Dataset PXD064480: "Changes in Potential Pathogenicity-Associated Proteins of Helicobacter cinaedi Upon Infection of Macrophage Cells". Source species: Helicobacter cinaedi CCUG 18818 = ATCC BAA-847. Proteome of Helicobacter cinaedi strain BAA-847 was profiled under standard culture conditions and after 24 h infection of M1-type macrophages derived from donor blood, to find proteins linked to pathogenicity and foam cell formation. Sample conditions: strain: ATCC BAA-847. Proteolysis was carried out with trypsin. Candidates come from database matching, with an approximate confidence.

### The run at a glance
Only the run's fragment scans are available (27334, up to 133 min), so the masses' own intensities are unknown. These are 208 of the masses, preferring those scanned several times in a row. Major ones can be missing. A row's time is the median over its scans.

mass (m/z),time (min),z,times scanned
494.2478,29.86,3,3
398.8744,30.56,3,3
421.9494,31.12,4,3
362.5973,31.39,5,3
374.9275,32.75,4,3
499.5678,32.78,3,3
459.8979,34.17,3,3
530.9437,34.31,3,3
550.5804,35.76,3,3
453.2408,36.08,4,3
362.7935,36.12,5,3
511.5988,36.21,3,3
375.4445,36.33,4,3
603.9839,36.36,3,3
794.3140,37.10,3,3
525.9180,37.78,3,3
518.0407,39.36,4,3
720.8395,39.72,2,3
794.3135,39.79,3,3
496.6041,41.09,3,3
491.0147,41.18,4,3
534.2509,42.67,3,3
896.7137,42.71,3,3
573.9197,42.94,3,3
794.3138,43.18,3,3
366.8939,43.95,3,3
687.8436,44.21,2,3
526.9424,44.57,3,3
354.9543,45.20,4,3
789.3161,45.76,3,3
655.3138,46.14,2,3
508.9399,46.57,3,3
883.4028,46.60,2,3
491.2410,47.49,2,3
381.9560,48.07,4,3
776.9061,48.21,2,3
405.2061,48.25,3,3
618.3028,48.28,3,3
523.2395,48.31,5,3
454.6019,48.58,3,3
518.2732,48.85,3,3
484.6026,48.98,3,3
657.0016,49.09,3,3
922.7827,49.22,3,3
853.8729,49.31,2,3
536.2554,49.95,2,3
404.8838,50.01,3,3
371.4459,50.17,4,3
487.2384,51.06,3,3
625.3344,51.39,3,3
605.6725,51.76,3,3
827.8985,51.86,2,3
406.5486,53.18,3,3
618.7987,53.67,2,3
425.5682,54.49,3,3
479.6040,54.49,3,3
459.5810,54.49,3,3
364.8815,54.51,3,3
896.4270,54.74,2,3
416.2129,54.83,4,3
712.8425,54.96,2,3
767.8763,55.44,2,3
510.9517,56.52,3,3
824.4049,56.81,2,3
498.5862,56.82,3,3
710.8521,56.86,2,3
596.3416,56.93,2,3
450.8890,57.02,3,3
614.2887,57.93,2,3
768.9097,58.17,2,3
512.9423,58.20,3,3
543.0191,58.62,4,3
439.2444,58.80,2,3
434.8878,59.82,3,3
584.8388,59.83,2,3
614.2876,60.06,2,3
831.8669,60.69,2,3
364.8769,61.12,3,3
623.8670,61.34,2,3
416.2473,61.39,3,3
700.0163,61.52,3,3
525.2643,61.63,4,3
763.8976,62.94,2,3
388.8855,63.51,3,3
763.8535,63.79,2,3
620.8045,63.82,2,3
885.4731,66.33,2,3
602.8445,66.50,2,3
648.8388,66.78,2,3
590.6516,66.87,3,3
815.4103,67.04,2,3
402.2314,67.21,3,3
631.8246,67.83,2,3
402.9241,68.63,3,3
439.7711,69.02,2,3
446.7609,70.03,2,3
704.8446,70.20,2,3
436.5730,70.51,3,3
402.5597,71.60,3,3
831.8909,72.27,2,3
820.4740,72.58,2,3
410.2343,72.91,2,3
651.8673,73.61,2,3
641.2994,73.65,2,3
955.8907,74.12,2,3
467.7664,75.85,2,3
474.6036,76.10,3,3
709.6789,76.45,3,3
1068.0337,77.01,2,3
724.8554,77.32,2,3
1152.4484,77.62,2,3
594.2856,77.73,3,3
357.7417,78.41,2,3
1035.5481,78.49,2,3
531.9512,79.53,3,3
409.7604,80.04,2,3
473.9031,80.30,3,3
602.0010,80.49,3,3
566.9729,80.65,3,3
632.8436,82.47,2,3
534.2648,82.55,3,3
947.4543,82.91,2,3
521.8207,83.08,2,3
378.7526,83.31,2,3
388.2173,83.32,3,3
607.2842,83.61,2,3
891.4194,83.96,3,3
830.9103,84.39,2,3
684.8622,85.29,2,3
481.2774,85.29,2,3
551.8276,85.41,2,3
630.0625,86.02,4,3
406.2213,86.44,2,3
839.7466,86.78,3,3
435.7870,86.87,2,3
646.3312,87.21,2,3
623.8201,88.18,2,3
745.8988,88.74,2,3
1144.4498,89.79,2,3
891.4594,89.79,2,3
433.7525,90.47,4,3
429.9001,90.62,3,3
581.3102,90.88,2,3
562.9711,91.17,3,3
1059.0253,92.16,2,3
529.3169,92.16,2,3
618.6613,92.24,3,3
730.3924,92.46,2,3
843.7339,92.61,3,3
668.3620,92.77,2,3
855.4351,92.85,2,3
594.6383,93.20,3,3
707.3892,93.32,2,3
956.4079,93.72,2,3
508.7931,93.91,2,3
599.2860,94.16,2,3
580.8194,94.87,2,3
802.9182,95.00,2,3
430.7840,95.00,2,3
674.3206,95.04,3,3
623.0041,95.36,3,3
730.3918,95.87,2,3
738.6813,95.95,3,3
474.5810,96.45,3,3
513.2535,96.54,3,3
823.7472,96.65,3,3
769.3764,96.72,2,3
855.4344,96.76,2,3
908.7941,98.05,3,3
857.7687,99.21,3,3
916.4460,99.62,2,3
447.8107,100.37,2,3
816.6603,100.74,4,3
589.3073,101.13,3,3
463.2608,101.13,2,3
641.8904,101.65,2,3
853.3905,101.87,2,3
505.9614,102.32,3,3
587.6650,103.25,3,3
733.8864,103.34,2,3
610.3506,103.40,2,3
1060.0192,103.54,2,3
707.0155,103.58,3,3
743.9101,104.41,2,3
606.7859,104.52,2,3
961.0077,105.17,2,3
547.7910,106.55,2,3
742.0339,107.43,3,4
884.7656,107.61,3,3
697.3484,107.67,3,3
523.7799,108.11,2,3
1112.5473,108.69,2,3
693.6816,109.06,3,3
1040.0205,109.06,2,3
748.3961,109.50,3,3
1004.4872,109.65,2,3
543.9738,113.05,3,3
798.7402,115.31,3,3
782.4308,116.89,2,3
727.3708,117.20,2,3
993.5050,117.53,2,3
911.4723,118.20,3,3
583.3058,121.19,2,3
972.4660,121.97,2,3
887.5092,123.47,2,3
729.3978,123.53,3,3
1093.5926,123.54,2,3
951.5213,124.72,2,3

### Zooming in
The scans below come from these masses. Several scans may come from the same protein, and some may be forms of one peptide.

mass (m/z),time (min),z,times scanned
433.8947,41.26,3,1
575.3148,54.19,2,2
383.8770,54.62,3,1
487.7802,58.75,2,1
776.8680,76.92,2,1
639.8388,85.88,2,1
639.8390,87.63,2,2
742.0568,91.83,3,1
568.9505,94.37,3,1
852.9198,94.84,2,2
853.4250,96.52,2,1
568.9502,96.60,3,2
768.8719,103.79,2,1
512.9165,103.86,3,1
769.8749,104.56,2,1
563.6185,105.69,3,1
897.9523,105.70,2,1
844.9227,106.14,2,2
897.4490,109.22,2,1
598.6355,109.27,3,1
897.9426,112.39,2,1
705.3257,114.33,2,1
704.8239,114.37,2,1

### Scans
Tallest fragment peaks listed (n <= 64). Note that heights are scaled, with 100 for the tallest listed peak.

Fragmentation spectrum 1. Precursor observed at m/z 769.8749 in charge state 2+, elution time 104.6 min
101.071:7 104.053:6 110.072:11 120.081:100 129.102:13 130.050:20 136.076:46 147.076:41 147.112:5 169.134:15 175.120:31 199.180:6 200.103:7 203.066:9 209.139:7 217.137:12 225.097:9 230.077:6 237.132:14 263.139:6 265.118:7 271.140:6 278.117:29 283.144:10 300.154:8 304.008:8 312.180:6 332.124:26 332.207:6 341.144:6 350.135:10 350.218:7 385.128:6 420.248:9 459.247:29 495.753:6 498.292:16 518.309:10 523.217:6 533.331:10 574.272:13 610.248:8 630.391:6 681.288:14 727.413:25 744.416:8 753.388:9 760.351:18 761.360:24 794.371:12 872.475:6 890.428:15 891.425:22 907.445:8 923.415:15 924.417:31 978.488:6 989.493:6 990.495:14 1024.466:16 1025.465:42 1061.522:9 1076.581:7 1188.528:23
Identified fragments: 101.071 (Imm-Q), 104.053 (Imm-M), 120.081 (Imm-F), 130.050 (y1-NH3), 147.076 (y1), 271.140 (int(AAQ)), 278.117 (y2), 300.154 (int(AEV)), 760.351 (p-NH3++), 890.428 (b8), 891.425 (b8 13C), 989.493 (b9), 990.495 (b9 13C)
Putative peptide: KVEDFAAEVAAQMQ picked at isotope +2, probability 0.70
Source protein: Elongation factor Ts (tsf, A0AAI8QG51), if the peptide is right

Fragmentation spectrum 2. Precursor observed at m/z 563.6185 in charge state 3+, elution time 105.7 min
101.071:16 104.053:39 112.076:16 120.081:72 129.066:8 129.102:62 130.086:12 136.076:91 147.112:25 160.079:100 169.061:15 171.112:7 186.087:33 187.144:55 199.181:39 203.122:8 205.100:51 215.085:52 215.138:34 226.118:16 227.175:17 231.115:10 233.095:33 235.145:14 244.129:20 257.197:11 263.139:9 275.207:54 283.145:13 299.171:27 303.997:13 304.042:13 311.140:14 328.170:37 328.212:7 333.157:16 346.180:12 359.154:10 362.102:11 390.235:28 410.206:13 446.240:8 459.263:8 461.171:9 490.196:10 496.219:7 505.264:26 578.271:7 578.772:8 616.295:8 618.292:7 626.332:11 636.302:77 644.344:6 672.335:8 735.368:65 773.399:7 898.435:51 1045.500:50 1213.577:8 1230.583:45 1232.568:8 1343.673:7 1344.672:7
Identified fragments: 101.071 (Imm-Q), 104.053 (Imm-M), 120.081 (Imm-F), 129.102 (y1-H2O), 130.086 (y1-NH3), 136.076 (Imm-Y), 147.112 (y1), 171.112 (int(LG)), 186.087 (int(GQ)), 187.144 (int(TL-CO)), 199.181 (int(LL-CO)), 203.122 (int(VM-CO)), 205.100 (a2), 215.085 (b2-H2O), 215.138 (int(TL)), 227.175 (int(LL)), 231.115 (int(VM)), 233.095 (b2), 235.145 (int(YV-CO)), 244.129 (y4-H2O++), 257.197 (y2-H2O), 263.139 (int(YV)), 275.207 (y2), 283.145 (int(FY-CO)), 299.171 (int(LGQ)), 311.140 (int(FY)), 328.170 (b3-H2O), 333.157 (int(GQF)), 346.180 (b3), 359.154 (int(DDK)), 362.102 (int(MDD)), 390.235 (y3), 410.206 (int(FYV)), 446.240 (int(LGQF)), 459.263 (b4), 461.171 (int(VMDD)), 490.196 (int(MDDK)), 496.219 (int(GQFY)), 505.264 (y4), 578.271 (y9-H2O++), 578.772 (y9-NH3++), 618.292 (y5-H2O), 626.332 (b6-H2O), 636.302 (y5), 644.344 (b6), 672.335 (y11++), 735.368 (y6), 773.399 (b7-H2O), 898.435 (y7), 1045.500 (y8), 1230.583 (y10), 1343.673 (y11), 1344.672 (y11 13C)
Putative peptide: MTLLGQFYVMDDKK, probability 0.99
Source protein: Elongation factor Ts (tsf, A0AAI8QG51)

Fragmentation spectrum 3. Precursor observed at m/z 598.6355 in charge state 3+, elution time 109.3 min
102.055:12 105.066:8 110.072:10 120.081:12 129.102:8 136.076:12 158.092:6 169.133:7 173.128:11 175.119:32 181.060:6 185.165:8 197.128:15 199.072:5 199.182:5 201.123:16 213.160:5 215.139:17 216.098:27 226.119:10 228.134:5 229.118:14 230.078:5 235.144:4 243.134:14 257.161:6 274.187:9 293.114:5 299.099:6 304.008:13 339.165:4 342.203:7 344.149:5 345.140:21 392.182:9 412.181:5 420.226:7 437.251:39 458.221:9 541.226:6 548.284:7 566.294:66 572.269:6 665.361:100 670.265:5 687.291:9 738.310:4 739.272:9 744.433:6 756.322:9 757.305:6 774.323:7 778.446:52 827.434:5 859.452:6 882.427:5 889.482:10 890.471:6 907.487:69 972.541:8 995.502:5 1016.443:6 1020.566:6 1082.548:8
Identified fragments: 102.055 (Imm-E), 136.076 (Imm-Y), 158.092 (y1-NH3), 173.128 (int(SI-CO)), 175.119 (y1), 185.165 (int(IV-CO)), 199.072 (b2-NH3), 201.123 (int(SI)), 213.160 (int(IV)), 215.139 (int(EL-CO)), 216.098 (b2), 228.134 (int(LN)), 229.118 (int(VE)), 230.078 (int(ND)), 243.134 (int(EL)), 257.161 (y2-NH3), 274.187 (y2), 293.114 (int(EY)), 342.203 (int(EIV)), 345.140 (b3), 392.182 (int(VEY)), 420.226 (y3-NH3), 437.251 (y3), 458.221 (b4), 548.284 (y4-H2O), 566.294 (y4), 572.269 (b5), 665.361 (y5), 670.265 (b6-NH3), 687.291 (b6), 756.322 (b7-H2O), 757.305 (b7-NH3), 774.323 (b7), 778.446 (y6), 889.482 (y7-H2O), 890.471 (y7-NH3), 907.487 (y7), 1016.443 (b9), 1020.566 (y8)
Putative peptide: SQELNDSIEIVEYVR, probability 0.99
Source protein: Elongation factor Ts (tsf, A0AAI8QG51)

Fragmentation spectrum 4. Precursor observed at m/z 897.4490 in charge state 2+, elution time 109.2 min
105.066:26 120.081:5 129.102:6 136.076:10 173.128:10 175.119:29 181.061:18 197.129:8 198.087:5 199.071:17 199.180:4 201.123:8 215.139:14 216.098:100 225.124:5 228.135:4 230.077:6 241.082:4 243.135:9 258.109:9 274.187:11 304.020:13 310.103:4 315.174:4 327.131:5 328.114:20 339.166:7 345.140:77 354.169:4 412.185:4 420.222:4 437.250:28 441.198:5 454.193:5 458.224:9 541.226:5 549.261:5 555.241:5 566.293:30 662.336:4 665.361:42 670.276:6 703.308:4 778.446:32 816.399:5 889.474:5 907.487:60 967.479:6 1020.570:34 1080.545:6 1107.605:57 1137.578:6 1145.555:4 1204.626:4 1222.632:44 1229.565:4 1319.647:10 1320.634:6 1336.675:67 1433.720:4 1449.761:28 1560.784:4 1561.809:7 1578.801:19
The same neutral mass as scan 3, in a different charge state and at about the same time. The peaks in common include that scan's y1, y2, y3, y4, y5, y6, y7 and y8.
Identified fragments: 136.076 (Imm-Y), 173.128 (int(SI-CO)), 175.119 (y1), 198.087 (b2-H2O), 199.071 (b2-NH3), 201.123 (int(SI)), 215.139 (int(EL-CO)), 216.098 (b2), 225.124 (int(EL-H2O)), 228.135 (int(LN)), 230.077 (int(ND)), 243.135 (int(EL)), 258.109 (int(QE)), 274.187 (y2), 327.131 (b3-H2O), 328.114 (b3-NH3), 345.140 (b3), 420.222 (y3-NH3), 437.250 (y3), 441.198 (b4-NH3), 458.224 (b4), 549.261 (y4-NH3), 555.241 (b5-NH3), 566.293 (y4), 665.361 (y5), 778.446 (y6), 889.474 (y7-H2O), 907.487 (y7), 1020.570 (y8), 1107.605 (y9), 1204.626 (y10-H2O), 1222.632 (y10), 1319.647 (y11-NH3), 1336.675 (y11), 1449.761 (y12), 1560.784 (y13-H2O), 1578.801 (y13)
Putative peptide: SQELNDSIEIVEYVR, probability 0.99
Source protein: Elongation factor Ts (tsf, A0AAI8QG51)

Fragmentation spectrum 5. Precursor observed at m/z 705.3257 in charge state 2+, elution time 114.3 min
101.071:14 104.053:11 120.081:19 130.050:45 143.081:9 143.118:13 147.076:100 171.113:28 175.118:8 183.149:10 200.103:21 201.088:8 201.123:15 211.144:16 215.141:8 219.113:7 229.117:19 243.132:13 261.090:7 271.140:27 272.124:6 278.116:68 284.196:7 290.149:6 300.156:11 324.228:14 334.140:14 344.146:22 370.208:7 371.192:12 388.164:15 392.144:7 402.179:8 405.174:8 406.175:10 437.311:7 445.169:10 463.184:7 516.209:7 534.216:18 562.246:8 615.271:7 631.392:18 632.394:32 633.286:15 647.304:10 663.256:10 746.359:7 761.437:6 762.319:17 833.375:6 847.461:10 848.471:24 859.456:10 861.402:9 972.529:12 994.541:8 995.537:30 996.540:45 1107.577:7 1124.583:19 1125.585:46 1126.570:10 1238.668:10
Identified fragments: 101.071 (Imm-Q), 104.053 (Imm-M), 120.081 (Imm-F), 130.050 (y1-NH3), 147.076 (y1), 201.123 (a2), 229.117 (b2), 261.090 (y2-NH3), 271.140 (int(AAQ)), 272.124 (int(AAE)), 278.116 (y2), 290.149 (int(FAA)), 300.156 (int(AEV)), 334.140 (int(DFA)), 344.146 (b3), 370.208 (int(VAAQ)), 371.192 (int(AAEV)), 388.164 (y3-H2O), 392.144 (int(EDF)), 402.179 (int(AAQM)), 405.174 (int(DFAA)), 406.175 (y3), 463.184 (int(EDFA)), 562.246 (b5), 615.271 (b6-H2O), 633.286 (b6), 762.319 (b7), 861.402 (b8)
Putative peptide: VEDFAAEVAAQMQ picked at isotope +1, probability 0.99
Source protein: Elongation factor Ts (tsf, A0AAI8QG51)

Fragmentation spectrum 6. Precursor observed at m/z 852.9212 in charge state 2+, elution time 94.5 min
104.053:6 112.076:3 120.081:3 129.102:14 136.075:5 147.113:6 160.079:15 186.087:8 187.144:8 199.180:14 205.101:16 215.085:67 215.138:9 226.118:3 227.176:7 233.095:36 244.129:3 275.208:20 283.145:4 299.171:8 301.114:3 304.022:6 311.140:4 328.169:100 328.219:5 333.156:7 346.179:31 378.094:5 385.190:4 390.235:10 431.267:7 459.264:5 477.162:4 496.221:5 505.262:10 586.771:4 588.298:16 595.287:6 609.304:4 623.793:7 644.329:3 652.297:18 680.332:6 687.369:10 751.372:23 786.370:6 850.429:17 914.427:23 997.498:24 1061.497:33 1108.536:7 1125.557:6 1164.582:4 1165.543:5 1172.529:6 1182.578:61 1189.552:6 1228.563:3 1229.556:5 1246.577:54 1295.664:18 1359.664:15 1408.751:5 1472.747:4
Relative to scan 2, this peptide measures about 15.99 Da heavier. The peaks in common include that scan's b2, b3, b4, y1, y2, y3 and y4. Moved by the same mass: that scan's y5 to 652.297, y6 to 751.372, y7 to 914.427, y8 to 1061.497, y10 to 1246.577.
Identified fragments: 104.053 (Imm-M), 120.081 (Imm-F), 129.102 (y1-H2O), 136.075 (Imm-Y), 147.113 (y1), 186.087 (int(GQ)), 187.144 (int(TL-CO)), 199.180 (int(LL-CO)), 205.101 (a2), 215.085 (b2-H2O), 215.138 (int(TL)), 227.176 (int(LL)), 233.095 (b2), 244.129 (int(DK)), 275.208 (y2), 283.145 (int(FY-CO)), 299.171 (int(LGQ)), 311.140 (int(FY)), 328.169 (b3-H2O), 333.156 (int(GQF)), 346.179 (b3), 378.094 (int(M[+15.9949]DD)), 390.235 (y3), 431.267 (a4), 459.264 (b4), 477.162 (int(VM[+15.9949]DD)), 496.221 (int(GQFY)), 505.262 (y4), 586.771 (y9-NH3++), 588.298 (y5-CH4SO), 595.287 (y9++), 623.793 (y10++), 652.297 (y5), 680.332 (y11++), 687.369 (y6-CH4SO), 751.372 (y6), 850.429 (y7-CH4SO), 914.427 (y7), 997.498 (y8-CH4SO), 1061.497 (y8), 1125.557 (y9-CH4SO), 1172.529 (y9-NH3), 1182.578 (b10-H2O), 1189.552 (y9), 1228.563 (y10-H2O), 1229.556 (y10-NH3), 1246.577 (y10), 1295.664 (y11-CH4SO), 1359.664 (y11), 1408.751 (y12-CH4SO), 1472.747 (y12)
Putative peptide: MTLLGQFYVM[+15.9949]DDKK, probability 0.99
Source protein: Elongation factor Ts (tsf, A0AAI8QG51)

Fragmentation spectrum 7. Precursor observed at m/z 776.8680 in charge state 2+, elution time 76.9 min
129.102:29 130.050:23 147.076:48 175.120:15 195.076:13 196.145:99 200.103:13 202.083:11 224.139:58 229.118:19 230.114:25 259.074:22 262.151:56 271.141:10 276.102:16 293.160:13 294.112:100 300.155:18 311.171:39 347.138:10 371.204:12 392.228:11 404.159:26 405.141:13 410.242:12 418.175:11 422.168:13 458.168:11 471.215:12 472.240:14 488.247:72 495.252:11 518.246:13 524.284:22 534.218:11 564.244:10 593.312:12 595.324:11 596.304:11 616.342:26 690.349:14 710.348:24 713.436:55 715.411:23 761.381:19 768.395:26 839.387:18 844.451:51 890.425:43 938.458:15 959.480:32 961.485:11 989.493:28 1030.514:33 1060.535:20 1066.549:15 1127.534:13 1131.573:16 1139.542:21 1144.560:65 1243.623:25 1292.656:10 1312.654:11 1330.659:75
Identified fragments: 130.050 (y1-NH3), 147.076 (y1), 230.114 (y2-CH4SO), 271.141 (int(AAQ)), 276.102 (y2-H2O), 294.112 (y2), 300.155 (int(AEV)), 347.138 (int(AQM[+15.9949])), 404.159 (y3-H2O), 405.141 (y3-NH3), 418.175 (int(AAQM[+15.9949])), 422.168 (y3), 472.240 (b4), 495.252 (b9++), 564.244 (y5), 690.349 (b6), 761.381 (b7), 890.425 (b8), 989.493 (b9), 1060.535 (b10), 1131.573 (b11)
Putative peptide: KVEDFAAEVAAQM[+15.9949]Q, probability 0.99
Source protein: Elongation factor Ts (tsf, A0AAI8QG51)

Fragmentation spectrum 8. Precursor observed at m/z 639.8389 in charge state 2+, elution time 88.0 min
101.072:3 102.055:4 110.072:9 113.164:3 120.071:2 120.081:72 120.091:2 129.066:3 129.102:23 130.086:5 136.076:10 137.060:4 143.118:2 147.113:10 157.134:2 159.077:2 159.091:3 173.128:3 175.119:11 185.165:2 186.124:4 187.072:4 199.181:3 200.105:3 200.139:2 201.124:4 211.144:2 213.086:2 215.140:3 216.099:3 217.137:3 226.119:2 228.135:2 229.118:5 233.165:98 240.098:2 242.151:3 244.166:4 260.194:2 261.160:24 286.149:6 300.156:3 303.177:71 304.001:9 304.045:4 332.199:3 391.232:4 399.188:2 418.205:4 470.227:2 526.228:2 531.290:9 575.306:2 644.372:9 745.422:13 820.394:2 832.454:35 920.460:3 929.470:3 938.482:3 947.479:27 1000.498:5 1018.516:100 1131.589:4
Identified fragments: 101.072 (Imm-Q), 120.081 (Imm-F), 159.077 (int(AD-CO)), 175.119 (y1), 187.072 (int(AD)), 201.124 (int(LD-CO)), 215.140 (int(TL)), 229.118 (int(LD)), 233.165 (a2), 261.160 (b2), 286.149 (y2-NH3), 300.156 (int(IAD)), 303.177 (y2), 332.199 (b3), 418.205 (y3), 531.290 (y4), 644.372 (y5), 745.422 (y6), 832.454 (y7), 929.470 (y8-H2O), 947.479 (y8), 1000.498 (y9-H2O), 1018.516 (y9)
Putative peptide: FIADSTLLDQR, probability 0.99
Source protein: Elongation factor Ts (tsf, A0AAI8QG51)

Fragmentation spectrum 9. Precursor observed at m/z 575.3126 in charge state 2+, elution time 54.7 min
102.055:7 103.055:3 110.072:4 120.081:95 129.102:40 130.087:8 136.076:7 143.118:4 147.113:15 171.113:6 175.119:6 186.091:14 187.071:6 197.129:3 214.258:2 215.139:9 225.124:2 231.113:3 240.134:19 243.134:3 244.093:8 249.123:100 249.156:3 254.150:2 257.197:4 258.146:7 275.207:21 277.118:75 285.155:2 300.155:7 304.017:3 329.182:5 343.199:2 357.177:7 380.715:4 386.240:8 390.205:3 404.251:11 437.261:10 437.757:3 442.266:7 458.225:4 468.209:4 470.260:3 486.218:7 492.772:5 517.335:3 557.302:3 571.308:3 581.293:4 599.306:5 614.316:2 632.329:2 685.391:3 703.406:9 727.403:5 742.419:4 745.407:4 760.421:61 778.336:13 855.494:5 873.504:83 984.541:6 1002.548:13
Identified fragments: 102.055 (Imm-E), 120.081 (Imm-F), 129.102 (y1-H2O), 130.087 (y1-NH3), 143.118 (int(LG-CO)), 147.113 (y1), 171.113 (int(LG)), 187.071 (int(GE)), 215.139 (int(EL-CO)), 225.124 (int(EL-H2O)), 240.134 (int(EK-H2O)), 243.134 (int(EL)), 244.093 (int(GEG)), 249.123 (a2), 257.197 (y2-H2O), 258.146 (int(EK)), 275.207 (y2), 277.118 (b2), 300.155 (int(ELG)), 343.199 (y6-H2O++), 357.177 (int(LGEG)), 380.715 (y7++), 386.240 (y3-H2O), 390.205 (b3), 404.251 (y3), 437.261 (y8++), 492.772 (y9-H2O++), 517.335 (y4), 685.391 (y6-H2O), 703.406 (y6), 760.421 (y7), 855.494 (y8-H2O), 873.504 (y8), 984.541 (y9-H2O), 1002.548 (y9)
Putative peptide: FELGEGIEKK, probability 0.99
Source protein: Elongation factor Ts (tsf, A0AAI8QG51)

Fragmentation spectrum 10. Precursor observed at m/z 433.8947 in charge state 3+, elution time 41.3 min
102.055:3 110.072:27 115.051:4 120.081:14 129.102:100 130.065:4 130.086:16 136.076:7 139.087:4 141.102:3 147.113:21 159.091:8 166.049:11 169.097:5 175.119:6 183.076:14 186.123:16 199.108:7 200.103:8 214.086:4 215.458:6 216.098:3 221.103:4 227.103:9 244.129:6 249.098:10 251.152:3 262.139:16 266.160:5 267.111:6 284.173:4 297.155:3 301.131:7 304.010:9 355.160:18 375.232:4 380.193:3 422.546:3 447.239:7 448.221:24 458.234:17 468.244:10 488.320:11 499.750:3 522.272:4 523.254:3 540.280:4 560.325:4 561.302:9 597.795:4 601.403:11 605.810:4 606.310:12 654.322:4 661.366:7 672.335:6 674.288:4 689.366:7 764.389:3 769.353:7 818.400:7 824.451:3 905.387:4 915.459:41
Identified fragments: 102.055 (Imm-E), 129.102 (y1-H2O), 130.086 (y1-NH3), 147.113 (y1), 159.091 (Imm-W), 183.076 (b2-NH3), 200.103 (b2), 216.098 (y3-NH3++), 244.129 (y2-H2O), 262.139 (y2), 297.155 (b6-H2O++), 355.160 (int(PEQ)), 448.221 (y3), 458.234 (y7++), 468.244 (int(PEQI)), 522.272 (y8++), 561.302 (y4), 605.810 (y10-H2O++), 606.310 (y10-NH3++), 654.322 (int(PEQIW)), 672.335 (y5-NH3), 689.366 (y5), 769.353 (int(PEQIWD)), 818.400 (y6), 915.459 (y7)
Putative peptide: AQGKPEQIWDK, probability 0.99
Source protein: Elongation factor Ts (tsf, A0AAI8QG51)

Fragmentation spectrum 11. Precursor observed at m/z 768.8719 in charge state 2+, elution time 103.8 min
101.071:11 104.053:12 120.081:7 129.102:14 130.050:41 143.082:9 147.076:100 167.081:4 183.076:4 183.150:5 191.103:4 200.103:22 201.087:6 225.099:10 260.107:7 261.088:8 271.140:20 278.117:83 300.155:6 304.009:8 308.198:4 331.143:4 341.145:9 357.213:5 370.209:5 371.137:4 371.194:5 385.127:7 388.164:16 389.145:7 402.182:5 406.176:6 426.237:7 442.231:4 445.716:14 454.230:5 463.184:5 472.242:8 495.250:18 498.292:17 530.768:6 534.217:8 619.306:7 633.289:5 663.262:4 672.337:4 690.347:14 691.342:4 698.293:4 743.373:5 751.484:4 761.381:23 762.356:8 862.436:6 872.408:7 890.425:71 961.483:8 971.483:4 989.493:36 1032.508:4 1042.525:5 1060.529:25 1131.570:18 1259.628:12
Compared with scan 7, the neutral mass is about 15.99 Da lighter. Shared peaks include that scan's b6, b7, b8, b9, b9++, b10, b11 and y1. Moved by the same mass: scan 7's y2 to 278.117, y3 to 406.176.
Identified fragments: 101.071 (Imm-Q), 104.053 (Imm-M), 120.081 (Imm-F), 130.050 (y1-NH3), 143.082 (int(AA)), 147.076 (y1), 183.076 (int(AE-H2O)), 200.103 (int(AQ)), 201.087 (int(AE)), 260.107 (y2-H2O), 261.088 (y2-NH3), 271.140 (int(AAQ)), 278.117 (y2), 300.155 (int(AEV)), 331.143 (int(AQM)), 357.213 (b3), 370.209 (int(VAAQ)), 371.194 (int(AAEV)), 388.164 (y3-H2O), 389.145 (y3-NH3), 402.182 (int(AAQM)), 406.176 (y3), 445.716 (b8++), 454.230 (b4-H2O), 463.184 (int(EDFA)), 472.242 (b4), 495.250 (b9++), 530.768 (b10++), 619.306 (b5), 672.337 (b6-H2O), 690.347 (b6), 743.373 (b7-H2O), 761.381 (b7), 862.436 (a8), 872.408 (b8-H2O), 890.425 (b8), 971.483 (b9-H2O), 989.493 (b9), 1042.525 (b10-H2O), 1060.529 (b10), 1131.570 (b11), 1259.628 (b12)
Putative peptide: KVEDFAAEVAAQMQ, probability 0.99
Source protein: Elongation factor Ts (tsf, A0AAI8QG51)

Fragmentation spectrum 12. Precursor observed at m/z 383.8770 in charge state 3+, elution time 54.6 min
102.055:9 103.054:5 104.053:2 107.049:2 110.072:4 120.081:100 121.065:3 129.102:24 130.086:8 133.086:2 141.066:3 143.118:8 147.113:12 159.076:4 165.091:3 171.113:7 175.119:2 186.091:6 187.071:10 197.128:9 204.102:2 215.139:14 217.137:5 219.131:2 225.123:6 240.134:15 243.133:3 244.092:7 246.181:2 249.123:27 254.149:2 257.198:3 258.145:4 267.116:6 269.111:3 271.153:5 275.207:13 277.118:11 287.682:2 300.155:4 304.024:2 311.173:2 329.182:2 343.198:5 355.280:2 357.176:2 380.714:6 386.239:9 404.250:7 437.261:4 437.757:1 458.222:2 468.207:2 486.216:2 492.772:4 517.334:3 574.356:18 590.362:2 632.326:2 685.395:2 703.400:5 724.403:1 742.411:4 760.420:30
The same neutral mass as scan 9, in a different charge state and at about the same time. Shared peaks include scan 9's b2, y1, y2, y3, y4, y6, y7 and y7++.
Identified fragments: 102.055 (Imm-E), 120.081 (Imm-F), 129.102 (y1-H2O), 130.086 (y1-NH3), 143.118 (int(LG-CO)), 147.113 (y1), 159.076 (int(GE-CO)), 171.113 (int(LG)), 187.071 (int(GE)), 215.139 (int(EL-CO)), 225.123 (int(EL-H2O)), 240.134 (int(EK-H2O)), 243.133 (int(EL)), 244.092 (int(GEG)), 249.123 (a2), 257.198 (y2-H2O), 258.145 (int(EK)), 275.207 (y2), 277.118 (b2), 287.682 (y5++), 300.155 (int(ELG)), 343.198 (y6-H2O++), 357.176 (int(LGEG)), 380.714 (y7++), 386.239 (y3-H2O), 404.250 (y3), 492.772 (y9-H2O++), 517.334 (y4), 574.356 (y5), 703.400 (y6), 742.411 (y7-H2O), 760.420 (y7)
Putative peptide: FELGEGIEKK, probability 0.99
Source protein: Elongation factor Ts (tsf, A0AAI8QG51)

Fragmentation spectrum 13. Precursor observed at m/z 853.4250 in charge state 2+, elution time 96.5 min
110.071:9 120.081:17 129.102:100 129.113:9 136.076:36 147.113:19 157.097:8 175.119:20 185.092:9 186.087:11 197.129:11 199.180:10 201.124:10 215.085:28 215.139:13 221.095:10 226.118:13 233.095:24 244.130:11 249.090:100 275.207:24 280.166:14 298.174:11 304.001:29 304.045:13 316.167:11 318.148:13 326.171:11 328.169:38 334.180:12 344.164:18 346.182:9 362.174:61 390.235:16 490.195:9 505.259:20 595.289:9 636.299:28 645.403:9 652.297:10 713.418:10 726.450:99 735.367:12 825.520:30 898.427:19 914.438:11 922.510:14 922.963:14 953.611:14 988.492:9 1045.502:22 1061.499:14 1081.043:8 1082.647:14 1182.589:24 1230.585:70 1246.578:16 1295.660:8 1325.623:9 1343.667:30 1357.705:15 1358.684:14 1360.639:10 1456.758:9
Identified fragments: 120.081 (Imm-F), 129.102 (y1-H2O), 136.076 (Imm-Y), 147.113 (y1), 185.092 (b2-CH4SO), 186.087 (int(GQ)), 197.129 (int(TL-H2O)), 215.139 (int(TL)), 221.095 (a2), 244.130 (int(DK)), 249.090 (b2), 275.207 (y2), 298.174 (b3-CH4SO), 334.180 (a3), 344.164 (b3-H2O), 362.174 (b3), 390.235 (y3), 490.195 (int(MDDK)), 505.259 (y4), 636.299 (y5), 735.367 (y6), 898.427 (y7), 1045.502 (y8), 1230.585 (y10), 1343.667 (y11), 1456.758 (y12)
Putative peptide: M[+15.9949]TLLGQFYVMDDKK picked at isotope +1, probability 0.99
Source protein: Elongation factor Ts (tsf, A0AAI8QG51)

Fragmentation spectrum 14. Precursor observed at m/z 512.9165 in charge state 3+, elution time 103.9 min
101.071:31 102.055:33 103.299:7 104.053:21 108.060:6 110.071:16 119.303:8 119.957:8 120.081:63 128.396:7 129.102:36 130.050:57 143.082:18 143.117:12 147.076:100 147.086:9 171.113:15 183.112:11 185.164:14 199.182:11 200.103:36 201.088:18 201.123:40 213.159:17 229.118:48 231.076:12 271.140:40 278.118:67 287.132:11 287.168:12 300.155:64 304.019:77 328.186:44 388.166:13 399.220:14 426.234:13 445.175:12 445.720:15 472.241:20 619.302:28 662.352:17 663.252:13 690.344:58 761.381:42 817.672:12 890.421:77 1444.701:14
The same neutral mass as scan 11, at another charge and at about the same time. Recurring here: that scan's b4, b5, b6, b7, b8, b8++, y1 and y2.
Identified fragments: 101.071 (Imm-Q), 102.055 (Imm-E), 104.053 (Imm-M), 120.081 (Imm-F), 130.050 (y1-NH3), 143.082 (int(AA)), 143.117 (int(VA-CO)), 147.076 (y1), 171.113 (int(VA)), 200.103 (int(AQ)), 201.088 (int(AE)), 201.123 (int(VE-CO)), 229.118 (int(VE)), 271.140 (int(AAQ)), 278.118 (y2), 300.155 (int(AEV)), 388.166 (y3-H2O), 445.720 (b8++), 472.241 (b4), 619.302 (b5), 662.352 (a6), 690.344 (b6), 761.381 (b7), 890.421 (b8)
Putative peptide: KVEDFAAEVAAQMQ, probability 0.99
Source protein: Elongation factor Ts (tsf, A0AAI8QG51)

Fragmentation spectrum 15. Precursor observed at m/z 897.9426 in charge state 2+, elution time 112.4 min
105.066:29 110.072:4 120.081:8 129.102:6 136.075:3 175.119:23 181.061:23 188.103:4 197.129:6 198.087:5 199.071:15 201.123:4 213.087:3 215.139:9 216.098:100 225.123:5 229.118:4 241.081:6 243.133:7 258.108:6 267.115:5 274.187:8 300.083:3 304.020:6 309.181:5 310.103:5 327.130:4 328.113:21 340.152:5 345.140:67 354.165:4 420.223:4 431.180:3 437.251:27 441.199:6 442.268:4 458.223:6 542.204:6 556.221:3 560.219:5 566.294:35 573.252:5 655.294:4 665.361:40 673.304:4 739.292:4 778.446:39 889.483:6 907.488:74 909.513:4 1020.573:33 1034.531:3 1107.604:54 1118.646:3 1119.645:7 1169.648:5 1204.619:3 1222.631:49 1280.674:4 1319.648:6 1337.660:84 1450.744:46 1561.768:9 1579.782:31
Compared with scan 3, the neutral mass is about 0.99 Da heavier. The peaks in common include that scan's y1, y2, y3, y4, y5, y6, y7 and y8. Shifted by that mass: scan 3's b5 to 573.252.
Identified fragments: 136.075 (Imm-Y), 175.119 (y1), 188.103 (a2), 198.087 (b2-H2O), 199.071 (b2-NH3), 201.123 (int(SI)), 215.139 (int(EL-CO)), 216.098 (b2), 225.123 (int(EL-H2O)), 229.118 (int(LN[+0.9840])), 243.133 (int(EL)), 258.108 (int(QE)), 274.187 (y2), 327.130 (b3-H2O), 328.113 (b3-NH3), 345.140 (b3), 420.223 (y3-NH3), 431.180 (int(LN[+0.9840]DS)), 437.251 (y3), 441.199 (b4-NH3), 458.223 (b4), 556.221 (b5-NH3), 566.294 (y4), 573.252 (b5), 665.361 (y5), 778.446 (y6), 889.483 (y7-H2O), 907.488 (y7), 1020.573 (y8), 1107.604 (y9), 1204.619 (y10-H2O), 1222.631 (y10), 1319.648 (y11-H2O), 1337.660 (y11), 1450.744 (y12), 1561.768 (y13-H2O), 1579.782 (y13)
Putative peptide: SQELN[+0.9840]DSIEIVEYVR, probability 0.99
Source protein: Elongation factor Ts (tsf, A0AAI8QG51)

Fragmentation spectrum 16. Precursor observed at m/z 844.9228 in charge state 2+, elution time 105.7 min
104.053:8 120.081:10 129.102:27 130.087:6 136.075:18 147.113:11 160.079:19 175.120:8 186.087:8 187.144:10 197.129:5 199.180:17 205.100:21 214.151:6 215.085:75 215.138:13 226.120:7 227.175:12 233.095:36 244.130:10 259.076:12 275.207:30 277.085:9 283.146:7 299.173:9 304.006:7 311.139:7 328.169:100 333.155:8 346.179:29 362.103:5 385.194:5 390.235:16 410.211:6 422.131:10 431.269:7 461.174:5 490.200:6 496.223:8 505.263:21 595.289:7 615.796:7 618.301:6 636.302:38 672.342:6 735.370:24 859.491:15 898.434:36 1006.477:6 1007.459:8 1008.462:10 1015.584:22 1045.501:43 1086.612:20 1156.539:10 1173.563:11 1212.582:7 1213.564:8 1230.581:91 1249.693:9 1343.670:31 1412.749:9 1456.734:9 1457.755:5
Same neutral mass as scan 2, at another charge and at about the same time. Shared peaks include scan 2's y4, y5, y6, y7, y8, y10, y11 and y11++.
Identified fragments: 104.053 (Imm-M), 120.081 (Imm-F), 129.102 (y1-H2O), 130.087 (y1-NH3), 136.075 (Imm-Y), 147.113 (y1), 186.087 (int(GQ)), 187.144 (int(TL-CO)), 197.129 (int(TL-H2O)), 199.180 (int(LL-CO)), 205.100 (a2), 215.085 (b2-H2O), 215.138 (int(TL)), 227.175 (int(LL)), 233.095 (b2), 244.130 (int(DK)), 275.207 (y2), 283.146 (int(FY-CO)), 299.173 (int(LGQ)), 311.139 (int(FY)), 328.169 (b3-H2O), 333.155 (int(GQF)), 346.179 (b3), 362.103 (int(MDD)), 390.235 (y3), 410.211 (int(FYV)), 490.200 (int(MDDK)), 505.263 (y4), 615.796 (y10++), 636.302 (y5), 672.342 (y11++), 735.370 (y6), 898.434 (y7), 1045.501 (y8), 1156.539 (y9-NH3), 1173.563 (y9), 1212.582 (y10-H2O), 1213.564 (y10-NH3), 1230.581 (y10), 1343.670 (y11)
Putative peptide: MTLLGQFYVMDDKK, probability 0.99
Source protein: Elongation factor Ts (tsf, A0AAI8QG51)

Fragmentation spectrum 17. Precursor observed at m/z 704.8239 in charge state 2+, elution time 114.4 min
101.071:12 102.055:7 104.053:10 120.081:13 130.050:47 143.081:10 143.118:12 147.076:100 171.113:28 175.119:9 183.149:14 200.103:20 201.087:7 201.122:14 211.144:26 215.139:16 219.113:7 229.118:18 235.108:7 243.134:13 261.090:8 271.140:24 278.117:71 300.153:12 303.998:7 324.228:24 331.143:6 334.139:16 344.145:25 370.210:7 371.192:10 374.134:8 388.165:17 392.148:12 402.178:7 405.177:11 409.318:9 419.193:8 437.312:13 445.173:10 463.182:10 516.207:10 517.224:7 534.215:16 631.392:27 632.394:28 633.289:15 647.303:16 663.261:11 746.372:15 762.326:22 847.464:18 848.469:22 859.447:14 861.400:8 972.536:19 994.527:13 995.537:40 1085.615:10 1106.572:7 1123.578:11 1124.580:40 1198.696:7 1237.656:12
Against scan 14, the neutral mass is about 128.09 Da lighter. Recurring here: scan 14's y1 and y2. Moved by the same mass: that scan's b4 to 344.145 (b3 here), b7 to 633.289 (b6 here), b8 to 762.326 (b7 here).
Identified fragments: 101.071 (Imm-Q), 102.055 (Imm-E), 104.053 (Imm-M), 120.081 (Imm-F), 130.050 (y1-NH3), 147.076 (y1), 201.122 (a2), 229.118 (b2), 261.090 (y2-NH3), 271.140 (int(AAQ)), 278.117 (y2), 300.153 (int(AEV)), 331.143 (int(AQM)), 334.139 (int(DFA)), 344.145 (b3), 370.210 (int(VAAQ)), 371.192 (int(AAEV)), 388.165 (y3-H2O), 402.178 (int(AAQM)), 405.177 (int(DFAA)), 419.193 (int(FAAE)), 463.182 (int(EDFA)), 633.289 (b6), 762.326 (b7), 861.400 (b8)
Putative peptide: VEDFAAEVAAQMQ, probability 0.99
Source protein: Elongation factor Ts (tsf, A0AAI8QG51)
Further peaks fit a co-eluting peptide: LPLIIIVGEEGAGK (2+, m/z 704.92): 211.144 (b2), 324.228 (b3), 437.312 (b4), 647.303 (y7), 746.372 (y8), 859.447 (y9), 972.536 (y10), 1085.615 (y11), 1198.696 (y12)

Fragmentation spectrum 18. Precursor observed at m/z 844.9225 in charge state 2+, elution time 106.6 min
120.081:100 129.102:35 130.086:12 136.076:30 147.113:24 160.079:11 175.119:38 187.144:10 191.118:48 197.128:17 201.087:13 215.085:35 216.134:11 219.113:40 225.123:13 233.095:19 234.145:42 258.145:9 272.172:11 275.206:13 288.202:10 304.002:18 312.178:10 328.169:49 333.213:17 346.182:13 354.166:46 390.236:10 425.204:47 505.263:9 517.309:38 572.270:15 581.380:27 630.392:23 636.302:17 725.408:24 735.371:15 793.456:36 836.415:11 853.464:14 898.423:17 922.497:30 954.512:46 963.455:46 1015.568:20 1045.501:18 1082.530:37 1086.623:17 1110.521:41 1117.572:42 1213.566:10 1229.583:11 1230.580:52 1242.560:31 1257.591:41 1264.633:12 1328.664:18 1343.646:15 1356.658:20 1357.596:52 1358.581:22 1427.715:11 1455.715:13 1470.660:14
Same precursor as scan 16. The peaks in common include that scan's y3, y4, y5, y6, y7, y8, y10 and y11.
Identified fragments: 120.081 (Imm-F), 129.102 (y1-H2O), 130.086 (y1-NH3), 136.076 (Imm-Y), 147.113 (y1), 215.085 (b2-H2O), 233.095 (b2), 275.206 (y2), 328.169 (b3-H2O), 346.182 (b3), 390.236 (y3), 505.263 (y4), 636.302 (y5), 735.371 (y6), 836.415 (p-NH3++), 898.423 (y7), 1045.501 (y8), 1213.566 (y10-NH3), 1230.580 (y10), 1343.646 (y11)
Putative peptide: MTLLGQFYVMDDKK, probability 0.99
Source protein: Elongation factor Ts (tsf, A0AAI8QG51)
Further peaks fit a co-eluting peptide: AFLDC[+57.0215]C[+57.0215]EYITQLR (2+, m/z 844.89): 175.119 (y1), 219.113 (b2), 288.202 (y2), 517.309 (y4), 630.392 (y5), 793.456 (y6), 922.497 (y7), 1082.530 (y8), 1242.560 (y9)

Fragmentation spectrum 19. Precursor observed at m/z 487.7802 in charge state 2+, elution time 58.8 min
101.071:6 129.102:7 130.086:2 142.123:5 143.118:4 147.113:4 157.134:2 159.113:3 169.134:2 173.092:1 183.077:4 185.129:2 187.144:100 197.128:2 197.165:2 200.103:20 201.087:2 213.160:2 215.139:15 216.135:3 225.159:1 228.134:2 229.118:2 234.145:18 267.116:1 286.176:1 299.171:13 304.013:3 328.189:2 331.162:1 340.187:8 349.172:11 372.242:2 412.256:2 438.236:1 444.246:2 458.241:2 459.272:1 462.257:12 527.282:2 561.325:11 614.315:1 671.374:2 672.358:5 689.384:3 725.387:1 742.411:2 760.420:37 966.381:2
Identified fragments: 101.071 (Imm-Q), 129.102 (y1-H2O), 130.086 (y1-NH3), 147.113 (y1), 157.134 (int(IA-CO)), 185.129 (int(IA)), 187.144 (a2), 197.128 (b2-H2O), 200.103 (int(AQ)), 213.160 (int(VL)), 215.139 (b2), 216.135 (y2-H2O), 228.134 (int(QV)), 229.118 (int(LD)), 234.145 (y2), 286.176 (b3), 299.171 (int(AQV)), 328.189 (int(VLD)), 331.162 (y3-H2O), 349.172 (y3), 412.256 (int(IAQV)), 444.246 (y4-H2O), 462.257 (y4), 561.325 (y5), 671.374 (y6-H2O), 672.358 (y6-NH3), 689.384 (y6), 742.411 (y7-H2O), 760.420 (y7)
Putative peptide: TIAQVLDSK, probability 0.99
Source protein: Elongation factor Ts (tsf, A0AAI8QG51)

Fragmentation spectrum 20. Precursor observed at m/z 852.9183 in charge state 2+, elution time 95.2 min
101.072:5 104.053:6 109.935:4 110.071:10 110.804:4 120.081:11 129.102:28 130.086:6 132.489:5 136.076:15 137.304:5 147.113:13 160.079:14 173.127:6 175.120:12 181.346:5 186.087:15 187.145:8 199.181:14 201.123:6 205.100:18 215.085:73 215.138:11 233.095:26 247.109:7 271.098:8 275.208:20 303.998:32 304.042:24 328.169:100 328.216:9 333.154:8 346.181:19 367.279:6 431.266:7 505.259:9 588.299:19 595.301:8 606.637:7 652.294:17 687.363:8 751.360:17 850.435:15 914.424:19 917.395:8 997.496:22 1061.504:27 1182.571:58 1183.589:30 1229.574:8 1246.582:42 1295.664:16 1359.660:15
The same precursor as scan 6. The peaks in common include scan 6's y2, y4, y5, y6, y7, y8, y10 and y11.
Identified fragments: 101.072 (Imm-Q), 104.053 (Imm-M), 120.081 (Imm-F), 129.102 (y1-H2O), 130.086 (y1-NH3), 136.076 (Imm-Y), 147.113 (y1), 186.087 (int(GQ)), 187.145 (int(TL-CO)), 205.100 (a2), 215.085 (b2-H2O), 215.138 (int(TL)), 233.095 (b2), 247.109 (int(VM[+15.9949])), 275.208 (y2), 328.169 (b3-H2O), 333.154 (int(GQF)), 346.181 (b3), 505.259 (y4), 588.299 (y5-CH4SO), 652.294 (y5), 687.363 (y6-CH4SO), 751.360 (y6), 850.435 (y7-CH4SO), 914.424 (y7), 997.496 (y8-CH4SO), 1061.504 (y8), 1182.571 (b10-H2O), 1229.574 (y10-NH3), 1246.582 (y10), 1295.664 (y11-CH4SO), 1359.660 (y11)
Putative peptide: MTLLGQFYVM[+15.9949]DDKK, probability 0.99
Source protein: Elongation factor Ts (tsf, A0AAI8QG51)

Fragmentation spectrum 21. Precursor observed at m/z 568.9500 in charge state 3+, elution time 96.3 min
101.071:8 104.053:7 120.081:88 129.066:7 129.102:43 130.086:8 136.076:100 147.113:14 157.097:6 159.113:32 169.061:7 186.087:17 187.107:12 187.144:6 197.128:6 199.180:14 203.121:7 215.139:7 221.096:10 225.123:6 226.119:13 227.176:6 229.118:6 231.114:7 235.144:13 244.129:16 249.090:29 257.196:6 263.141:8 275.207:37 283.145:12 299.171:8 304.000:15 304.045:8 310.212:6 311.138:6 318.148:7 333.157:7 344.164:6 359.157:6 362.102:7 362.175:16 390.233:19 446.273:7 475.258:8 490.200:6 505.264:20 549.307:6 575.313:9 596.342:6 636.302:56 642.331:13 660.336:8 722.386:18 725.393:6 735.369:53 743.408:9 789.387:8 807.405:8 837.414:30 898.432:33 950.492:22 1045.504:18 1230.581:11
The same neutral mass as scan 6, in a different charge state, but 2 min later. A modification may sit on another residue here, which would move the fragments between the two sites. Shared peaks include scan 6's y1, y2, y3 and y4.
Identified fragments: 101.071 (Imm-Q), 104.053 (Imm-M), 120.081 (Imm-F), 129.102 (y1-H2O), 130.086 (y1-NH3), 136.076 (Imm-Y), 147.113 (y1), 186.087 (int(GQ)), 187.107 (y3-NH3++), 187.144 (int(TL-CO)), 197.128 (int(TL-H2O)), 199.180 (int(LL-CO)), 203.121 (int(VM-CO)), 215.139 (int(TL)), 221.096 (a2), 227.176 (int(LL)), 231.114 (int(VM)), 235.144 (int(YV-CO)), 244.129 (y4-H2O++), 249.090 (b2), 257.196 (y2-H2O), 263.141 (int(YV)), 275.207 (y2), 283.145 (int(FY-CO)), 299.171 (int(LGQ)), 311.138 (int(FY)), 333.157 (int(GQF)), 344.164 (b3-H2O), 359.157 (int(DDK)), 362.102 (int(MDD)), 362.175 (b3), 390.233 (y3), 475.258 (b4), 505.264 (y4), 596.342 (b6-CH4SO), 636.302 (y5), 642.331 (b6-H2O), 660.336 (b6), 735.369 (y6), 743.408 (b7-CH4SO), 807.405 (b7), 898.432 (y7), 1045.504 (y8), 1230.581 (y10)
Putative peptide: M[+15.9949]TLLGQFYVMDDKK, probability 0.99
Source protein: Elongation factor Ts (tsf, A0AAI8QG51)

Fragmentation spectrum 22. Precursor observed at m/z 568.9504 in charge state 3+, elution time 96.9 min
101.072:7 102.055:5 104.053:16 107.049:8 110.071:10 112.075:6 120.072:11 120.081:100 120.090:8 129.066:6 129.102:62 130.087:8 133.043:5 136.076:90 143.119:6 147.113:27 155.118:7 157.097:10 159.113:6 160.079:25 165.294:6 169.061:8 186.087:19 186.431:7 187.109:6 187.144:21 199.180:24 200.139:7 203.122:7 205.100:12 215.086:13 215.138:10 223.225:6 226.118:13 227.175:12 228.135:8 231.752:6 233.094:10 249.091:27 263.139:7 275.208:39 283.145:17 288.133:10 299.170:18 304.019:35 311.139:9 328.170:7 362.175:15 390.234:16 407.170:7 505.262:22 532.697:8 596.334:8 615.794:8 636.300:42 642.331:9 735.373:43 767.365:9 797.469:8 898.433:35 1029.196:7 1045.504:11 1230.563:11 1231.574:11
The same precursor as scan 21. The peaks in common include that scan's y1, y2, y3, y4, y5, y6, y7 and y8.
Identified fragments: 101.072 (Imm-Q), 104.053 (Imm-M), 120.081 (Imm-F), 129.102 (y1-H2O), 130.087 (y1-NH3), 136.076 (Imm-Y), 147.113 (y1), 186.087 (int(GQ)), 187.109 (y3-NH3++), 187.144 (int(TL-CO)), 199.180 (int(LL-CO)), 215.138 (int(TL)), 227.175 (int(LL)), 249.091 (b2), 263.139 (int(YV)), 275.208 (y2), 283.145 (int(FY-CO)), 299.170 (int(LGQ)), 311.139 (int(FY)), 362.175 (b3), 390.234 (y3), 505.262 (y4), 615.794 (y10++), 636.300 (y5), 642.331 (b6-H2O), 735.373 (y6), 898.433 (y7), 1045.504 (y8)
Putative peptide: M[+15.9949]TLLGQFYVMDDKK, probability 0.99
Source protein: Elongation factor Ts (tsf, A0AAI8QG51)

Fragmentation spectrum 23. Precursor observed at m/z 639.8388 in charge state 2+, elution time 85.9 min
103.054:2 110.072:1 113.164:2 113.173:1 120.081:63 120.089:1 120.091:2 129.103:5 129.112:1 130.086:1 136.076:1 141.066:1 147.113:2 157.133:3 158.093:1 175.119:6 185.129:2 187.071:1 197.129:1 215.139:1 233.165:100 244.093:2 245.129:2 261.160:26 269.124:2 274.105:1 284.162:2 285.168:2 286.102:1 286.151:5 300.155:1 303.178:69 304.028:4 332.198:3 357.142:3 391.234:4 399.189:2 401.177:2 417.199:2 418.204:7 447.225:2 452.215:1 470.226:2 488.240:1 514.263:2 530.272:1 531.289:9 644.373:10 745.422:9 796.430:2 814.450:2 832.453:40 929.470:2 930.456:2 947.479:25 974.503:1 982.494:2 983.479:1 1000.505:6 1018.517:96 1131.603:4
The same precursor as scan 8, but 2 min earlier. The peaks in common include that scan's y2, y3, y4, y5, y6, y7, y8 and y9.
Identified fragments: 120.081 (Imm-F), 129.112 (Imm-R), 157.133 (int(IA-CO)), 158.093 (y1-NH3), 175.119 (y1), 185.129 (int(IA)), 187.071 (int(AD)), 197.129 (int(TL-H2O)), 215.139 (int(TL)), 233.165 (a2), 244.093 (int(DQ)), 261.160 (b2), 274.105 (int(ADS)), 285.168 (y2-H2O), 286.151 (y2-NH3), 300.155 (int(IAD)), 303.178 (y2), 332.198 (b3), 401.177 (y3-NH3), 417.199 (int(DSTL)), 418.204 (y3), 447.225 (b4), 514.263 (y4-NH3), 531.289 (y4), 644.373 (y5), 745.422 (y6), 814.450 (y7-H2O), 832.453 (y7), 929.470 (y8-H2O), 930.456 (y8-NH3), 947.479 (y8), 1000.505 (y9-H2O), 1018.517 (y9), 1131.603 (y10)
Putative peptide: FIADSTLLDQR, probability 0.99
Source protein: Elongation factor Ts (tsf, A0AAI8QG51)

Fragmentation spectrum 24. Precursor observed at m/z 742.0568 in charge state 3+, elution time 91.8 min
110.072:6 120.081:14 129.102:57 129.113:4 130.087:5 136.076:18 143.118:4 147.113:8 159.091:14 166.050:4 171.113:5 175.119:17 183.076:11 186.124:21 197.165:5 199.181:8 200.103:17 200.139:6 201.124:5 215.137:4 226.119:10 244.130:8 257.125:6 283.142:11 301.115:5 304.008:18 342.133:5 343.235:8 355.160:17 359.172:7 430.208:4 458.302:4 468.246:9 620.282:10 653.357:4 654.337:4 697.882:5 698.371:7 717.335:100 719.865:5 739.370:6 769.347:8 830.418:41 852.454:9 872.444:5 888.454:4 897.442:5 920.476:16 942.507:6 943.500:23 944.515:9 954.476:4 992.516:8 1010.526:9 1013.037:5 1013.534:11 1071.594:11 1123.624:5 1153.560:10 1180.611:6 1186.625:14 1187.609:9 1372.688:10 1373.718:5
Against scan 10, this peptide measures about 924.49 Da heavier. Recurring here: that scan's b2. Shifted by that mass, divided by the ion's charge: that scan's y1 to 1071.594 (y9 here), y2 to 1186.625 (y10 here), y3 to 1372.688 (y11 here), y7++ to 920.476 (y15++ here).
Identified fragments: 129.113 (Imm-R), 159.091 (Imm-W), 175.119 (y1), 183.076 (b2-NH3), 186.124 (int(GK)), 200.103 (b2), 244.130 (int(DK)), 257.125 (b3), 283.142 (int(PGQ)), 355.160 (int(PEQ)), 359.172 (y6++), 430.208 (int(WDK)), 468.246 (int(PEQI)), 620.282 (y5), 697.882 (b12++), 717.335 (y6), 739.370 (b7), 769.347 (int(PEQIWD)), 830.418 (y7), 852.454 (b8), 920.476 (y15++), 943.500 (y8), 1013.037 (y17++), 1013.534 (y17++ 13C), 1071.594 (y9), 1153.560 (b10), 1186.625 (y10), 1372.688 (y11)
Putative peptide: AQGKPEQIWDKILPGQMER, probability 0.99
Source protein: Elongation factor Ts (tsf, A0AAI8QG51)

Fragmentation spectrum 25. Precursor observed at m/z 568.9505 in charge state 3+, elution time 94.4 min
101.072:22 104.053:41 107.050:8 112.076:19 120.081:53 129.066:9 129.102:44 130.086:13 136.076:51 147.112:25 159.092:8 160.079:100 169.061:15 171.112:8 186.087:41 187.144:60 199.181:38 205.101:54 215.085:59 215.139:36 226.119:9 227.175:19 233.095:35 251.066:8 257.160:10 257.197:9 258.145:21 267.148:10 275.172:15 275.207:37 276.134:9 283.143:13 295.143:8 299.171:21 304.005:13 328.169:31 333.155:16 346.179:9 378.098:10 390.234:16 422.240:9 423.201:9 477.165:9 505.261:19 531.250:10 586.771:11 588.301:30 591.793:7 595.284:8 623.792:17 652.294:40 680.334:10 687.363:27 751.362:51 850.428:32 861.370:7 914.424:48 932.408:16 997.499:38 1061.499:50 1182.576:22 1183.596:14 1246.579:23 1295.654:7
Same precursor as scan 22, but 3 min earlier. A modification may sit on another residue here, which would move the fragments between the two sites. Recurring here: scan 22's y1, y2, y3 and y4.
Identified fragments: 101.072 (Imm-Q), 104.053 (Imm-M), 120.081 (Imm-F), 129.102 (y1-H2O), 130.086 (y1-NH3), 136.076 (Imm-Y), 147.112 (y1), 171.112 (int(LG)), 186.087 (int(GQ)), 187.144 (int(TL-CO)), 199.181 (int(LL-CO)), 205.101 (a2), 215.085 (b2-H2O), 215.139 (int(TL)), 227.175 (int(LL)), 233.095 (b2), 257.197 (y2-H2O), 275.207 (y2), 276.134 (int(QF)), 299.171 (int(LGQ)), 328.169 (b3-H2O), 333.155 (int(GQF)), 346.179 (b3), 378.098 (int(M[+15.9949]DD)), 390.234 (y3), 477.165 (int(VM[+15.9949]DD)), 505.261 (y4), 531.250 (y8++), 586.771 (y9-NH3++), 588.301 (y5-CH4SO), 591.793 (y10-CH4SO++), 595.284 (y9++), 623.792 (y10++), 652.294 (y5), 680.334 (y11++), 687.363 (y6-CH4SO), 751.362 (y6), 850.428 (y7-CH4SO), 914.424 (y7), 997.499 (y8-CH4SO), 1061.499 (y8), 1182.576 (b10-H2O), 1246.579 (y10), 1295.654 (y11-CH4SO)
Putative peptide: MTLLGQFYVM[+15.9949]DDKK, probability 0.99
Source protein: Elongation factor Ts (tsf, A0AAI8QG51)

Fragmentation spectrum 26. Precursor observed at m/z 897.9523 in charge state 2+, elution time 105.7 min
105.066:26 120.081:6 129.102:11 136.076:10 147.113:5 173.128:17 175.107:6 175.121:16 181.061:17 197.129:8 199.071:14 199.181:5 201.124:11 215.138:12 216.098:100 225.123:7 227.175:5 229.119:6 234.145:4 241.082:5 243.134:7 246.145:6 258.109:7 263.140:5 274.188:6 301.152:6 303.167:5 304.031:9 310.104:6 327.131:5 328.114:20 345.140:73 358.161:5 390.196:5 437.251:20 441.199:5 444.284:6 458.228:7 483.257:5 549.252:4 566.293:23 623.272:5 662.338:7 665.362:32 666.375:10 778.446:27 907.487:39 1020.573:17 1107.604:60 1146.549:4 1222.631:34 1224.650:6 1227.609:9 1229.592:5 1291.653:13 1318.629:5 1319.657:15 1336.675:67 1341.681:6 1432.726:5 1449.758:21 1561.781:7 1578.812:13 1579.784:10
Identified fragments: 136.076 (Imm-Y), 173.128 (int(SI-CO)), 175.121 (y1), 199.071 (b2-NH3), 201.124 (int(SI)), 215.138 (int(EL-CO)), 216.098 (b2), 225.123 (int(EL-H2O)), 229.119 (int(VE)), 243.134 (int(EL)), 258.109 (int(QE)), 263.140 (int(YV)), 274.188 (y2), 327.131 (b3-H2O), 328.114 (b3-NH3), 345.140 (b3), 437.251 (y3), 441.199 (b4-NH3), 458.228 (b4), 566.293 (y4), 665.362 (y5), 778.446 (y6), 907.487 (y7), 1020.573 (y8), 1107.604 (y9), 1222.631 (y10), 1319.657 (y11-NH3), 1336.675 (y11), 1432.726 (y12-NH3), 1449.758 (y12), 1561.781 (y13-NH3), 1578.812 (y13)
Putative peptide: SQELNDSIEIVEYVR picked at isotope +1, probability 0.99
Source protein: Elongation factor Ts (tsf, A0AAI8QG51)

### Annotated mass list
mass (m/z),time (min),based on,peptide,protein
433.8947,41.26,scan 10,AQGKPEQIWDK,tsf
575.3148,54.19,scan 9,FELGEGIEKK,tsf
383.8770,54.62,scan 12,FELGEGIEKK,tsf
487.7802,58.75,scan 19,TIAQVLDSK,tsf
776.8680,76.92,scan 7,KVEDFAAEVAAQM[+15.9949]Q,tsf
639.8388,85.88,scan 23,FIADSTLLDQR,tsf
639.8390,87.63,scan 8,FIADSTLLDQR,tsf
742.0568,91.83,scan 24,AQGKPEQIWDKILPGQMER,tsf
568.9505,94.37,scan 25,MTLLGQFYVM[+15.9949]DDKK,tsf
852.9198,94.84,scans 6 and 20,MTLLGQFYVM[+15.9949]DDKK,tsf
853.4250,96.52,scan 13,M[+15.9949]TLLGQFYVMDDKK picked at isotope +1,tsf
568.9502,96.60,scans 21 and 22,M[+15.9949]TLLGQFYVMDDKK,tsf
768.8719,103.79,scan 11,KVEDFAAEVAAQMQ,tsf
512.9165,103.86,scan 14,KVEDFAAEVAAQMQ,tsf
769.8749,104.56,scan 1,KVEDFAAEVAAQMQ picked at isotope +2 (uncertain),"tsf, if the peptide is right"
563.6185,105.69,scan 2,MTLLGQFYVMDDKK,tsf
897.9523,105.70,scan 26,SQELNDSIEIVEYVR picked at isotope +1,tsf
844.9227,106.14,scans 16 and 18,MTLLGQFYVMDDKK,tsf
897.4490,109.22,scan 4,SQELNDSIEIVEYVR,tsf
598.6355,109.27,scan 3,SQELNDSIEIVEYVR,tsf
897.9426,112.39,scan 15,SQELN[+0.9840]DSIEIVEYVR,tsf
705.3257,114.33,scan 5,VEDFAAEVAAQMQ picked at isotope +1,tsf
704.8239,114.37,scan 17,VEDFAAEVAAQMQ,tsf

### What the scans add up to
- Scans 2, 3, 4, 5, 6, 7, 8, 9, 10, 11, 12, 13, 14, 15, 16, 17, 18, 19, 20, 21, 22, 23, 24, 25 and 26: 9 peptides of Elongation factor Ts (tsf, A0AAI8QG51). These scans cover residues 265-355 of its 355 residues. Scan 1 may belong here too.